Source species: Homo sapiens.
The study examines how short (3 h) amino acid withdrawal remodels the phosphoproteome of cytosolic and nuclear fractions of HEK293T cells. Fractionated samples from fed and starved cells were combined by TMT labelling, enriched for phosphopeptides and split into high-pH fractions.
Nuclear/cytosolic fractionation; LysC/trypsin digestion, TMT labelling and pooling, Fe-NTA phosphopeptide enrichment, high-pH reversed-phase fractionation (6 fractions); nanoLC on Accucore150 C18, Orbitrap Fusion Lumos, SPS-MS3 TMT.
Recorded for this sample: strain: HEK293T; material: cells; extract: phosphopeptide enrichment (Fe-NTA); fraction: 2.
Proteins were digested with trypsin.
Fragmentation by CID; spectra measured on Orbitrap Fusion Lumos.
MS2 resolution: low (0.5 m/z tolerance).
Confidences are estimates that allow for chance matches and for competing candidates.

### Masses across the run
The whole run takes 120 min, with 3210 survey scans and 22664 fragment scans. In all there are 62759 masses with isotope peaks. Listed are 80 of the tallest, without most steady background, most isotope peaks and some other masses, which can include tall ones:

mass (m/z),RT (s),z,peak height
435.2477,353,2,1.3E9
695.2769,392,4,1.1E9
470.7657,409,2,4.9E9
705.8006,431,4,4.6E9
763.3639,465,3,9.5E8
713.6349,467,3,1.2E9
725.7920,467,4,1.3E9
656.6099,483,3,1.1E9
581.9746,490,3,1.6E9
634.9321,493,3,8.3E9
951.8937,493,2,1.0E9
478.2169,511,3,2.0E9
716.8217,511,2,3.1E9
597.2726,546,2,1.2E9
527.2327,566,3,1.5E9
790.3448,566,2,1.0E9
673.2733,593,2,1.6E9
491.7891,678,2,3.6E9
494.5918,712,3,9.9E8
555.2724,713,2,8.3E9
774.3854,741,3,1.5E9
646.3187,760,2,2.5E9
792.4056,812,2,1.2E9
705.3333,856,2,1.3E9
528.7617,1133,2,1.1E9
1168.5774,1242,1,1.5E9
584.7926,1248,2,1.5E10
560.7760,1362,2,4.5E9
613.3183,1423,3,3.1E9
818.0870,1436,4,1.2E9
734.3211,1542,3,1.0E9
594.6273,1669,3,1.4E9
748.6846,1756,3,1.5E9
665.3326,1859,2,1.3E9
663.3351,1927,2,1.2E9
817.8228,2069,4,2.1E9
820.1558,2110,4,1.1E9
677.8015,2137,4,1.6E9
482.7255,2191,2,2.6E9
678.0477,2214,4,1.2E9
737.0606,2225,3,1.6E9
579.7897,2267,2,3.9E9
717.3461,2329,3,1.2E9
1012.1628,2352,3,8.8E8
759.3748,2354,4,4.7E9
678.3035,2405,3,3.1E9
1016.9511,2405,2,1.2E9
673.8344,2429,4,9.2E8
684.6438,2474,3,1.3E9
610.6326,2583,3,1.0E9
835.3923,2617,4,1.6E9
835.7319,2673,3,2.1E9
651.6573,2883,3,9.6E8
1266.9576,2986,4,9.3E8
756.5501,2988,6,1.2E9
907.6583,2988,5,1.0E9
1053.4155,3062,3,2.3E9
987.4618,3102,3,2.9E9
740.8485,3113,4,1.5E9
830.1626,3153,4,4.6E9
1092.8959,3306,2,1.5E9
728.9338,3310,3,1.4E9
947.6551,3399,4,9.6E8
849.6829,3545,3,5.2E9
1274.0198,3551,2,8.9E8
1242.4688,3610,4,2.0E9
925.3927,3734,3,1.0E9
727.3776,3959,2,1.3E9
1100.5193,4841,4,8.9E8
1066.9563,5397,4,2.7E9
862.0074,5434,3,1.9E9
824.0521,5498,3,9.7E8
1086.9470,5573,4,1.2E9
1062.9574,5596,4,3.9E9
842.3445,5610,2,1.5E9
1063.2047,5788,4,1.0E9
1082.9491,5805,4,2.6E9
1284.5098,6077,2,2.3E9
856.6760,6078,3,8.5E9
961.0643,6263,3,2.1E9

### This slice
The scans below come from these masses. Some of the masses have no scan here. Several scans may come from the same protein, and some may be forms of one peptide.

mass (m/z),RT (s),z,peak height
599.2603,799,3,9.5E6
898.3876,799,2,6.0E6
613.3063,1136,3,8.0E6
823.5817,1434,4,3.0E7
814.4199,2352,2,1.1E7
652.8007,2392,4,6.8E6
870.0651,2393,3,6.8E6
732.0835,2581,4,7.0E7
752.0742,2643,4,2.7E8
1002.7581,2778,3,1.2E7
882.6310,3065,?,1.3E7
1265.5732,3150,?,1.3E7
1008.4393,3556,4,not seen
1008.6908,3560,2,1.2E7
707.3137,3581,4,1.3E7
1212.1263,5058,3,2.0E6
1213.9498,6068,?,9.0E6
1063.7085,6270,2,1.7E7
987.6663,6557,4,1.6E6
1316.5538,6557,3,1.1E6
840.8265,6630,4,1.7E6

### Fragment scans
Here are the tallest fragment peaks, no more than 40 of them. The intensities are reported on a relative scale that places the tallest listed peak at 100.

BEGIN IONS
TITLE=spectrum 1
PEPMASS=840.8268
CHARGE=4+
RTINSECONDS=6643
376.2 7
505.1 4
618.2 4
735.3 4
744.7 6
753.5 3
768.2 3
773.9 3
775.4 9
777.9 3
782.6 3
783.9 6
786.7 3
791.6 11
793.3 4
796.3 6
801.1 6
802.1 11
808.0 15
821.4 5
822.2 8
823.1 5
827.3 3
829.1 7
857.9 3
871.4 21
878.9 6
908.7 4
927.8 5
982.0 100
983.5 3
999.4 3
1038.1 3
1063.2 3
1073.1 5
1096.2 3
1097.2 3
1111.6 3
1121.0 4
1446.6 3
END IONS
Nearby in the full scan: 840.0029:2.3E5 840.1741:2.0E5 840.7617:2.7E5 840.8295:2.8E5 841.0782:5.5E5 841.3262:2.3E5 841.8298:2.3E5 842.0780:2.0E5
Assignments: 505.1: b4; 618.2: b5; 822.2: y15-H3PO4++; 871.4: y15++; 927.8: y16++; 999.4: b17-H2O++
Hits:
- [+42.0106]-MDTDLYDEFGNYIGPELDS[+79.9663]DEDDDELGR: 60%

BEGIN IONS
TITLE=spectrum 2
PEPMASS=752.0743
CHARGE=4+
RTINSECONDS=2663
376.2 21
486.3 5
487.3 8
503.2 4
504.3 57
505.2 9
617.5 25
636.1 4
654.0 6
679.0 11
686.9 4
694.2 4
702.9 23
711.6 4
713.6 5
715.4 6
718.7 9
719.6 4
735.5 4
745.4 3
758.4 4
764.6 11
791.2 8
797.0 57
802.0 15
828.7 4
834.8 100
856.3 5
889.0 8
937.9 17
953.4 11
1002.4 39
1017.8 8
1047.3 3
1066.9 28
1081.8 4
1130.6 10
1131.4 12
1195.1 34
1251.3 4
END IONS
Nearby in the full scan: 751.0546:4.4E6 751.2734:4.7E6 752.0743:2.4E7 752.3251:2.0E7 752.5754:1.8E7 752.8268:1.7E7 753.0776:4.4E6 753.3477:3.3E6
Assignments: 376.2: y1; 486.3: y2-H2O; 487.3: y2-NH3; 503.2: b2-H2O; 504.3: y2; 505.2: y2 13C; 617.5: y3; 715.4: b9++; 745.4: y4; 856.3: b11++; 889.0: b12-H3PO4++; 937.9: b12++; 953.4: b13-H3PO4++; 1002.4: y6 or b13++; 1017.8: b14-H3PO4++; 1047.3: b6; 1066.9: b14++; 1081.8: b15-H3PO4++; 1131.4: y7; 1195.1: b16++; 1251.3: b17++
Hits:
- [+229.1629]-YQEDS[+79.9663]DPERS[+79.9663]DYEEQQLQK[+229.1629]: 60%
- [+229.1629]-Y[+79.9663]QEDSDPERS[+79.9663]DYEEQQLQK[+229.1629]: 30%
These differ only in where the modification sits.

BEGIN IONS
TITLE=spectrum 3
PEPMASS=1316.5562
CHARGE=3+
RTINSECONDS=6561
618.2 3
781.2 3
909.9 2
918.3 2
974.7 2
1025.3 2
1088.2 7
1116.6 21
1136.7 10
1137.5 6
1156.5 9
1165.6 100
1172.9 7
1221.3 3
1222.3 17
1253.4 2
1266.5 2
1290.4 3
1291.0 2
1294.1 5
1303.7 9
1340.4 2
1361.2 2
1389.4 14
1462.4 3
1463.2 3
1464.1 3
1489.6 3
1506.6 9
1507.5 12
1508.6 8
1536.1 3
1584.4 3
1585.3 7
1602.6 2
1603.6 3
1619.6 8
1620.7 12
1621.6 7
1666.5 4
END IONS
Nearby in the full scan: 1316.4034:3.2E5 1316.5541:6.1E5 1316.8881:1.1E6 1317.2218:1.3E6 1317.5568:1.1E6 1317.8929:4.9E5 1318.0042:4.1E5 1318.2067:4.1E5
Assignments: 618.2: b5; 781.2: b6; 1025.3: b8; 1136.7: y17++; 1156.5: y18-NH3++ or y18-H2O++; 1222.3: b21-H3PO4++; 1294.1: y20-H2O++; 1462.4: y23++; 1489.6: b12-NH3; 1506.6: b12; 1602.6: b13-NH3; 1619.6: b13
Hits:
- [+42.0106]-MDTDLYDEFGNYIGPELDS[+79.9663]DEDDDELGRETK[+229.1629]: 50%
- [+42.0106]-MDTDLYDEFGNYIGPELDSDEDDDELGRET[+79.9663]K[+229.1629]: 40%
These differ only in where the modification sits.

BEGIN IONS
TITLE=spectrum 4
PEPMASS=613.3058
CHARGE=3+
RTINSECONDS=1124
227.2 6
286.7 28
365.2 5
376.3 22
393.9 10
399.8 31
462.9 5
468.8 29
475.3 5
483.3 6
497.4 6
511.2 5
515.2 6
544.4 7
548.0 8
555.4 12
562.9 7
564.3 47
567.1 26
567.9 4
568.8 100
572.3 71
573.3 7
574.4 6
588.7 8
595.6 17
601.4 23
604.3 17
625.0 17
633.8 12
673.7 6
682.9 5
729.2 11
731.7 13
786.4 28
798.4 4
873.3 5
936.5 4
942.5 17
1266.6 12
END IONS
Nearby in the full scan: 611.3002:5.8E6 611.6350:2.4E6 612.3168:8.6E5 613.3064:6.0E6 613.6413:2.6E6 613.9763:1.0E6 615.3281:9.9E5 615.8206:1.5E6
Assignments: 286.7: y3++; 376.3: y1; 393.9: b6++; 399.8: y5++; 475.3: y2; 483.3: y6++; 544.4: b3; 555.4: y8++ or y3-NH3; 568.8: b9++; 572.3: y3; 573.3: y3 13C; 625.0: b10-H2O++; 633.8: b10++ or b11-H3PO4++; 729.2: b5; 731.7: b12++ or y12-H2O++; 786.4: b6; 798.4: y5; 873.3: b7; 942.5: b8-H3PO4; 1266.6: b10
Hits:
- [+229.1629]-EANANGSS[+79.9663]PEPVK[+229.1629]: 95%

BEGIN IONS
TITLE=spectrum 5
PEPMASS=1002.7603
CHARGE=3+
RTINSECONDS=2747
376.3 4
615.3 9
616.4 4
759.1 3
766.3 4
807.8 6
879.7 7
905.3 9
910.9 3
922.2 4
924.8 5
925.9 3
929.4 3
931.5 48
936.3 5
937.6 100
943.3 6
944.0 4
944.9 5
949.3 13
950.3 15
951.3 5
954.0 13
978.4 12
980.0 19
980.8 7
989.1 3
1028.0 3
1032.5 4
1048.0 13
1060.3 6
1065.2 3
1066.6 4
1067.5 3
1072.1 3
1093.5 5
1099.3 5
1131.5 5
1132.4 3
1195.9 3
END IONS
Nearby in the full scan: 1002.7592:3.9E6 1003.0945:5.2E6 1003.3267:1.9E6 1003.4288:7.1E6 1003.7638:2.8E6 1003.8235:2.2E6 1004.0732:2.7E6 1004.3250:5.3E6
Assignments: none made
Hits: no confident match

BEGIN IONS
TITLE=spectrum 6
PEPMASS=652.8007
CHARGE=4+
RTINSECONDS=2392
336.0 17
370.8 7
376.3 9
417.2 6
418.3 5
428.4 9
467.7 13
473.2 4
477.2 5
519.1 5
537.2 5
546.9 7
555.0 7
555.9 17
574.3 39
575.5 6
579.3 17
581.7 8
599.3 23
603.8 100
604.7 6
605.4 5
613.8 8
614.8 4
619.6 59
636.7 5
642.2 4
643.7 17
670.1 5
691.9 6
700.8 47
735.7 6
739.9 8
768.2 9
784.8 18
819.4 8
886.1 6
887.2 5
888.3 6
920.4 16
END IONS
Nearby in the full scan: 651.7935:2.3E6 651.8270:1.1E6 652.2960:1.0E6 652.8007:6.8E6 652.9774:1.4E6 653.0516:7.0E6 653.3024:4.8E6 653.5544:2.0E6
Assignments: 336.0: b4-H3PO4++ or y4++; 370.8: y5-H3PO4++; 376.3: y1; 428.4: y6-H3PO4++; 467.7: b6-H3PO4++; 473.2: b2; 555.9: y9-H3PO4++; 574.3: y3; 575.5: y3 13C; 700.8: b10++; 735.7: b12-H3PO4++; 739.9: y13-H3PO4++; 768.2: b4; 784.8: b12++; 886.1: b14++; 920.4: b15-H3PO4++
Hits:
- [+229.1629]-RSS[+79.9663]QPS[+79.9663]PTAVPASDS[+79.9663]PPTK[+229.1629]: 45%
- [+229.1629]-RS[+79.9663]SQPS[+79.9663]PTAVPASDS[+79.9663]PPTK[+229.1629]: 35%
- [+229.1629]-RS[+79.9663]S[+79.9663]QPSPTAVPASDS[+79.9663]PPTK[+229.1629]: 5%
These differ only in where the modification sits.

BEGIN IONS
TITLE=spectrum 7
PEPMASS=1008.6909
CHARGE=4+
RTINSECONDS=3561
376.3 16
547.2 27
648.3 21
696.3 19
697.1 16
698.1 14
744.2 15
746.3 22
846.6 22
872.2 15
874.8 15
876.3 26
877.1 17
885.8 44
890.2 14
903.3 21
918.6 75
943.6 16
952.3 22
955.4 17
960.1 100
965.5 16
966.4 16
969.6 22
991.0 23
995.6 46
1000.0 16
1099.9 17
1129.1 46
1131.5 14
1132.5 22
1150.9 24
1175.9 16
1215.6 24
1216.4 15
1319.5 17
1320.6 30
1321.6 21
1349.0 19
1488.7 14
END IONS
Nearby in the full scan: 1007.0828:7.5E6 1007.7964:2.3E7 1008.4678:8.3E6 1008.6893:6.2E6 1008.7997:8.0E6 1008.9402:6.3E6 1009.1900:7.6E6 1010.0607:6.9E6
Assignments: 376.3: y1; 547.2: y3 or y8++; 648.3: y4; 872.2: b6; 1131.5: b9-H3PO4 or b18-H2O++; 1150.9: y17++; 1215.6: y18++; 1320.6: y10-NH3; 1321.6: y10-NH3 13C
Hits:
- [+229.1629]-GGT[+79.9663]MTDLDEQEDESMETTGK[+229.1629]DEDENSTGNK[+229.1629] as its M+1 isotope: 45%
- [+229.1629]-GGTMT[+79.9663]DLDEQEDESMETTGK[+229.1629]DEDENSTGNK[+229.1629] as its M+1 isotope: 35%
These differ only in where the modification sits.

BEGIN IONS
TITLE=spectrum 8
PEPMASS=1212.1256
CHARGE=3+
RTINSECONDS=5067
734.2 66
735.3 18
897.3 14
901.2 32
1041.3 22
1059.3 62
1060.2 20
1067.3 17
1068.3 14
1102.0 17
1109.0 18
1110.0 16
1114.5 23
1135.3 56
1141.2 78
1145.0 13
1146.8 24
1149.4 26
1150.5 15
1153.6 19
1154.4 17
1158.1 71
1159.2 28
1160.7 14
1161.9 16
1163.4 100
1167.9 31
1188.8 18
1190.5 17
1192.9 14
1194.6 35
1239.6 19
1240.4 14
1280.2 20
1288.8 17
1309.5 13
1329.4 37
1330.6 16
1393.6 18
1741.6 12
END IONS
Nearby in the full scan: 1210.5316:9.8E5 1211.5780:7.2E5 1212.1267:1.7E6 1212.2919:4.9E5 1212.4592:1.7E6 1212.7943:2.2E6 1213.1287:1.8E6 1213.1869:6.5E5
Assignments: 734.2: y6; 735.3: y6 13C; 897.3: y15++; 901.2: y7; 1041.3: y9-H2O; 1059.3: y9; 1060.2: y9 13C; 1067.3: b7; 1068.3: b7 13C; 1153.6: y19++; 1158.1: b18-H3PO4++; 1239.6: b19-H3PO4++; 1288.8: b19++; 1329.4: b9
Hits:
- [+229.1629]-S[+79.9663]PESDLEDFS[+79.9663]DETNTENLYGTS[+79.9663]PPS[+79.9663]TPR: 20%
- [+229.1629]-S[+79.9663]PES[+79.9663]DLEDFSDETNTENLYGTS[+79.9663]PPS[+79.9663]TPR: 10%
- [+229.1629]-SPES[+79.9663]DLEDFS[+79.9663]DETNTENLYGTS[+79.9663]PPST[+79.9663]PR: 10%
- [+229.1629]-SPES[+79.9663]DLEDFS[+79.9663]DETNTENLYGTS[+79.9663]PPS[+79.9663]TPR: 5%
These differ only in where the modification sits.

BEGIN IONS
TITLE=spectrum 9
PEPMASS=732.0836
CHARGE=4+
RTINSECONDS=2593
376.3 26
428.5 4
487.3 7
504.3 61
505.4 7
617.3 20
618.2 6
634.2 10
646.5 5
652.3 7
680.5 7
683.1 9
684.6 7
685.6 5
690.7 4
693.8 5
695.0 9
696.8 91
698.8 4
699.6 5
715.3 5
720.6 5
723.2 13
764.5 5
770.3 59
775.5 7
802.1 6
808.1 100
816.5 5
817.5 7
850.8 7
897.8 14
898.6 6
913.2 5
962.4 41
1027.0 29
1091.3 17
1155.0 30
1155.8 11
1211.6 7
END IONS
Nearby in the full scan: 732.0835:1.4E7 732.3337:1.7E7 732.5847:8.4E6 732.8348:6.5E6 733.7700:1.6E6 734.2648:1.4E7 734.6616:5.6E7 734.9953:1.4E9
Assignments: 376.3: y1; 487.3: y2-NH3; 504.3: y2; 505.4: y2 13C; 617.3: y3; 618.2: y3 13C; 696.8: y9-NH3++ or y9-H2O++; 816.5: b11++; 897.8: b12++; 913.2: b13-H3PO4++; 962.4: b13++; 1027.0: b14++; 1091.3: b15++; 1155.0: b16++; 1211.6: b17++
Hits:
- [+229.1629]-YQEDS[+79.9663]DPERSDYEEQQLQK[+229.1629]: 70%
- [+229.1629]-Y[+79.9663]QEDSDPERSDYEEQQLQK[+229.1629]: 15%
- [+229.1629]-YQEDSDPERS[+79.9663]DYEEQQLQK[+229.1629]: 10%
These differ only in where the modification sits.

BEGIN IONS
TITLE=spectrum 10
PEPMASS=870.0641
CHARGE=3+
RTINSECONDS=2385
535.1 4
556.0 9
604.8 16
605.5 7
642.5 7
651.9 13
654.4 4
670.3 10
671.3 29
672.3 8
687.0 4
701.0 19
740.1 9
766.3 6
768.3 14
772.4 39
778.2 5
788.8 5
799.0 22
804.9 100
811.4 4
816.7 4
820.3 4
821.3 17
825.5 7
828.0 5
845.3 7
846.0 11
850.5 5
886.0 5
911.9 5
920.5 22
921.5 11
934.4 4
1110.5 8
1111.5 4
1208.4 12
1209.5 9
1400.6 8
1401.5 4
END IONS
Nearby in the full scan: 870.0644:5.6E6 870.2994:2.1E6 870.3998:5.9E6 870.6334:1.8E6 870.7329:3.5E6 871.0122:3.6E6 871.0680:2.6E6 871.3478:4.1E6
Assignments: 535.1: b2-H2O; 604.8: y9++; 605.5: y10-H3PO4++; 651.9: b10-H3PO4++; 670.3: b4-H3PO4; 671.3: y4; 672.3: y4 13C; 701.0: b10++; 768.3: b4; 788.8: y13++; 820.3: y5-H2O; 821.3: y5-NH3; 886.0: b14++; 911.9: y15-H2O++; 920.5: b15-H3PO4++; 934.4: b6-H3PO4; 1110.5: y9-H3PO4; 1208.4: y9; 1209.5: y9 13C; 1400.6: b10; 1401.5: b10 13C
Hits:
- [+229.1629]-RS[+79.9663]SQPS[+79.9663]PTAVPASDS[+79.9663]PPTK[+229.1629]: 40%
- [+229.1629]-RSS[+79.9663]QPS[+79.9663]PTAVPASDS[+79.9663]PPTK[+229.1629]: 25%
- [+229.1629]-RSSQPS[+79.9663]PT[+79.9663]AVPASDS[+79.9663]PPTK[+229.1629]: 10%
- [+229.1629]-RS[+79.9663]S[+79.9663]QPSPTAVPASDS[+79.9663]PPTK[+229.1629]: 5%
These differ only in where the modification sits.

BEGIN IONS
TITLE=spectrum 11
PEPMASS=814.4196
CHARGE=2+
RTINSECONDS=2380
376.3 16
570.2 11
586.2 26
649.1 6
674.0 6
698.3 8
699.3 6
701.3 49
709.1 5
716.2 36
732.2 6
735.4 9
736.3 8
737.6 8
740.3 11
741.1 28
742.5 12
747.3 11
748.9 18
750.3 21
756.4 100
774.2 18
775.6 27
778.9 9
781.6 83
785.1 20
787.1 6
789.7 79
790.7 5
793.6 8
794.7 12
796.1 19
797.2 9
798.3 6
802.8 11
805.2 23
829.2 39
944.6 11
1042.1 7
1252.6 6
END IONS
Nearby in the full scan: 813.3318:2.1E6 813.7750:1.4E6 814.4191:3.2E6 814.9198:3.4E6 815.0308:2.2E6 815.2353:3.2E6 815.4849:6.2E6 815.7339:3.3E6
Assignments: 376.3: y1; 570.2: y8-H2O++; 586.2: b4; 701.3: y4; 732.2: a6; 805.2: precursor-H2O++; 829.2: b7-H3PO4; 944.6: y7-H3PO4
Hits:
- [+229.1629]-AGIDSSS[+79.9663]PEVK[+229.1629]: 35%
- [+229.1629]-AGIDS[+79.9663]SSPEVK[+229.1629]: 10%
- [+229.1629]-AGIDSS[+79.9663]SPEVK[+229.1629]: 10%
These differ only in where the modification sits.

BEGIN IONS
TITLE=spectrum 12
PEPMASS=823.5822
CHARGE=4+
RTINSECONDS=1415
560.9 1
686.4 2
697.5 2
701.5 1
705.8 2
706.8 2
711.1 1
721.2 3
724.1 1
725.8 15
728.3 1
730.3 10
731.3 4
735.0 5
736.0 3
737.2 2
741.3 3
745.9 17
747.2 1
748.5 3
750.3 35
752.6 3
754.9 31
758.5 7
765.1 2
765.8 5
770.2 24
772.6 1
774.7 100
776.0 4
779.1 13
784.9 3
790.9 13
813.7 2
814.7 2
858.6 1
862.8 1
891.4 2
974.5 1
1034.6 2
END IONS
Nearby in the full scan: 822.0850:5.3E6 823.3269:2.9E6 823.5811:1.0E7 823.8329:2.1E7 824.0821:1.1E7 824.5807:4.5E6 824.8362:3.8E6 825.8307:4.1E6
Assignments: none made
Hits: not identified

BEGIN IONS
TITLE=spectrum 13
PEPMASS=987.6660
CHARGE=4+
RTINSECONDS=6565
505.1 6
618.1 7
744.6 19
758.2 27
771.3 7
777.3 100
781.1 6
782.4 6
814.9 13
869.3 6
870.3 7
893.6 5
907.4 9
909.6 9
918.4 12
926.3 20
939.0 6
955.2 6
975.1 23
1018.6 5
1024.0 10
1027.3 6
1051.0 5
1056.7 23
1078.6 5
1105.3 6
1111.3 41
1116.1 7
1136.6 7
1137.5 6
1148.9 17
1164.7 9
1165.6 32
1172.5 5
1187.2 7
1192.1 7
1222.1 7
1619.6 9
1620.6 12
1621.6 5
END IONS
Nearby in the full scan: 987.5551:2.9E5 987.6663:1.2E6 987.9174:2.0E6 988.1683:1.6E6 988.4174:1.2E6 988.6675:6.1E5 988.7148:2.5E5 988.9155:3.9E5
Assignments: 505.1: b4; 618.1: b5; 744.6: y18-H3PO4+++ or y4-H2O; 758.2: y17+++; 777.3: y18+++; 814.9: y19+++; 869.3: y20+++; 893.6: y22-H3PO4+++; 907.4: y21+++; 909.6: y13++; 926.3: y22+++; 1056.7: y25+++; 1111.3: y26+++; 1136.6: y17++; 1619.6: b13
Hits:
- [+42.0106]-MDTDLYDEFGNYIGPELDS[+79.9663]DEDDDELGRETK[+229.1629]: 50%
- [+42.0106]-MDTDLYDEFGNYIGPELDSDEDDDELGRET[+79.9663]K[+229.1629]: 35%
These differ only in where the modification sits.

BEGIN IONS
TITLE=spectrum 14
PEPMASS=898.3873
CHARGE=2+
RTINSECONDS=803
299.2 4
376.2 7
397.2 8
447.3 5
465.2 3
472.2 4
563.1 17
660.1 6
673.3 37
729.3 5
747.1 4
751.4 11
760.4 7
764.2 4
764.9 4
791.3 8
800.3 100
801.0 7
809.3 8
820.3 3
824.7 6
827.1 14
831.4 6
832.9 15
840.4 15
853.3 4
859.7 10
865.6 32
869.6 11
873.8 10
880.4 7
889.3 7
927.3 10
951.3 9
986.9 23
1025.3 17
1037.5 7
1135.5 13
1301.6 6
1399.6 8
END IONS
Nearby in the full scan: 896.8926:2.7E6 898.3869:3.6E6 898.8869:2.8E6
Assignments: 376.2: y1; 397.2: b1; 447.3: y2; 563.1: b3-H3PO4; 673.3: y4; 827.1: b5-H2O; 853.3: y6-H3PO4; 889.3: precursor-H2O++; 951.3: y6; 1025.3: b7-H3PO4; 1037.5: y8-H3PO4; 1135.5: y8; 1301.6: y10-H3PO4; 1399.6: y10
Hits:
- [+229.1629]-S[+79.9663]PS[+79.9663]PSPT[+79.9663]PEAK[+229.1629]: 85%
- [+229.1629]-S[+79.9663]PS[+79.9663]PS[+79.9663]PTPEAK[+229.1629]: 15%
These differ only in where the modification sits.

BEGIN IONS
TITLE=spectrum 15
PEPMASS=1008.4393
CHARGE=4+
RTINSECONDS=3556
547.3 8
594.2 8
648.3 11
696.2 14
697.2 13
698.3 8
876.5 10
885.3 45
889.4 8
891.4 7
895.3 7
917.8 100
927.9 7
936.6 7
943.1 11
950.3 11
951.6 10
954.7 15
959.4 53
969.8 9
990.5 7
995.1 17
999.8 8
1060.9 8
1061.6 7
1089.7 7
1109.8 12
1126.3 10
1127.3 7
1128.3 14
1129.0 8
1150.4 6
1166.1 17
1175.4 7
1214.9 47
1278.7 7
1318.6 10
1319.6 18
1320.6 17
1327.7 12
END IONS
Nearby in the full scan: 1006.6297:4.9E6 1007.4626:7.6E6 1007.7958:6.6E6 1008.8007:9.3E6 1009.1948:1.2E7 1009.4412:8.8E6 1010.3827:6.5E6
Assignments: 547.3: y3; 648.3: y4; 876.5: y12++; 990.5: b16-H3PO4++; 1319.6: y10-H2O; 1320.6: y10-H2O 13C
Hits:
- [+229.1629]-GGTMTDLDEQEDES[+79.9663]METTGK[+229.1629]DEDENSTGNK[+229.1629]: 20%
- [+229.1629]-GGT[+79.9663]MTDLDEQEDESMETTGK[+229.1629]DEDENSTGNK[+229.1629]: 10%
- [+229.1629]-GGTMT[+79.9663]DLDEQEDESMETTGK[+229.1629]DEDENSTGNK[+229.1629]: 10%
- [+229.1629]-GGTMTDLDEQEDESMETTGK[+229.1629]DEDENS[+79.9663]TGNK[+229.1629]: 10%
These differ only in where the modification sits.

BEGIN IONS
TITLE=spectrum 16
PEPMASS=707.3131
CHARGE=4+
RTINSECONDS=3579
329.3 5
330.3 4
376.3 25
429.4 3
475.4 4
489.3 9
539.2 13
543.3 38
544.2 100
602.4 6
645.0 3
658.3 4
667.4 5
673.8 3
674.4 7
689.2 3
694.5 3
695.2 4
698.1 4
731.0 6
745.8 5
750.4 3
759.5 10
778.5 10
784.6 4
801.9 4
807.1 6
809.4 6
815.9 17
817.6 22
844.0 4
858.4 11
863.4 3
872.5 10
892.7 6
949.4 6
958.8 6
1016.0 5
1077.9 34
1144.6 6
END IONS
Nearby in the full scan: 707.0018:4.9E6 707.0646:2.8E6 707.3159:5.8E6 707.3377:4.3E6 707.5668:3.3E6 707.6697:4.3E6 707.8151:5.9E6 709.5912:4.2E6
Assignments: 376.3: y1; 539.2: y2 or a2; 544.2: b7-H3PO4++; 667.4: y3; 695.2: b11-H3PO4++; 778.5: y4-H2O; 801.9: b12++; 809.4: b13-H3PO4++; 858.4: b13++; 1016.0: b16++
Hits:
- [+229.1629]-RT[+79.9663]GS[+79.9663]NIS[+79.9663]GASSDISLDEQYK[+229.1629]: 20%
- [+229.1629]-RTGSNIS[+79.9663]GAS[+79.9663]S[+79.9663]DISLDEQYK[+229.1629]: 20%
- [+229.1629]-RTGS[+79.9663]NIS[+79.9663]GAS[+79.9663]SDISLDEQYK[+229.1629]: 10%
- [+229.1629]-RTGS[+79.9663]NIS[+79.9663]GASS[+79.9663]DISLDEQYK[+229.1629]: 10%
These differ only in where the modification sits.

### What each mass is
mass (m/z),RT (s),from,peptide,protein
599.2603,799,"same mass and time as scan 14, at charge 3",[+229.1629]-S[+79.9663]PS[+79.9663]PSPT[+79.9663]PEAK[+229.1629] (site uncertain),SMARCC2
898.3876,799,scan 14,[+229.1629]-S[+79.9663]PS[+79.9663]PSPT[+79.9663]PEAK[+229.1629] (site uncertain),SMARCC2
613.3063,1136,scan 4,[+229.1629]-EANANGSS[+79.9663]PEPVK[+229.1629],MAP7D1
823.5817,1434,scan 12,unlabelled,-
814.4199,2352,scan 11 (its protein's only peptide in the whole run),[+229.1629]-AGIDSSS[+79.9663]PEVK[+229.1629] (only a guess),"PCBP1, if the peptide is right (rests on one peptide)"
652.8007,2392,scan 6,[+229.1629]-RSS[+79.9663]QPS[+79.9663]PTAVPASDS[+79.9663]PPTK[+229.1629] (only a guess),"MAP7D1, if the peptide is right"
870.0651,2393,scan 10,[+229.1629]-RS[+79.9663]SQPS[+79.9663]PTAVPASDS[+79.9663]PPTK[+229.1629] (site uncertain),MAP7D1
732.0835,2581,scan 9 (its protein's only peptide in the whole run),[+229.1629]-YQEDS[+79.9663]DPERSDYEEQQLQK[+229.1629] (site uncertain),ALKBH5 (rests on one peptide)
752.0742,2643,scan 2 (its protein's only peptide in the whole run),[+229.1629]-YQEDS[+79.9663]DPERS[+79.9663]DYEEQQLQK[+229.1629] (site uncertain),ALKBH5 (rests on one peptide)
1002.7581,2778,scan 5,unlabelled,-
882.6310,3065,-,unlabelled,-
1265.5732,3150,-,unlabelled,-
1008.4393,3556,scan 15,[+229.1629]-GGTMTDLDEQEDES[+79.9663]METTGK[+229.1629]DEDENSTGNK[+229.1629] (only a guess),"SMARCC2, if the peptide is right"
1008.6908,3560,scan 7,[+229.1629]-GGT[+79.9663]MTDLDEQEDESMETTGK[+229.1629]DEDENSTGNK[+229.1629] as its M+1 isotope (site uncertain),SMARCC2
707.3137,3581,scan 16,[+229.1629]-RT[+79.9663]GS[+79.9663]NIS[+79.9663]GASSDISLDEQYK[+229.1629] (only a guess),"OSBP, if the peptide is right"
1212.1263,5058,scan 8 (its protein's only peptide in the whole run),[+229.1629]-S[+79.9663]PESDLEDFS[+79.9663]DETNTENLYGTS[+79.9663]PPS[+79.9663]TPR (only a guess),"MAP3K4, if the peptide is right (rests on one peptide)"
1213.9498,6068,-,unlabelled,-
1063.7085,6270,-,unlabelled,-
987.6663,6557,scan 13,[+42.0106]-MDTDLYDEFGNYIGPELDS[+79.9663]DEDDDELGRETK[+229.1629] (site uncertain),EFTUD2
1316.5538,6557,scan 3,[+42.0106]-MDTDLYDEFGNYIGPELDS[+79.9663]DEDDDELGRETK[+229.1629] (site uncertain),EFTUD2
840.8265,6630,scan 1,[+42.0106]-MDTDLYDEFGNYIGPELDS[+79.9663]DEDDDELGR (uncertain),"EFTUD2, if the peptide is right"

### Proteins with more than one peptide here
- Scans 4 and 10: 2 peptides of MAP7 domain-containing protein 1 (MAP7D1, Q3KQU3). These scans cover residues 111-129 and 735-747 of its 841 residues. Scan 6 may belong here too.
- Scans 7 and 14: 2 peptides of SWI/SNF complex subunit SMARCC2 (SMARCC2, Q8TAQ2). These scans cover residues 302-312 and 374-403 of its 1214 residues. Scan 15 may belong here too.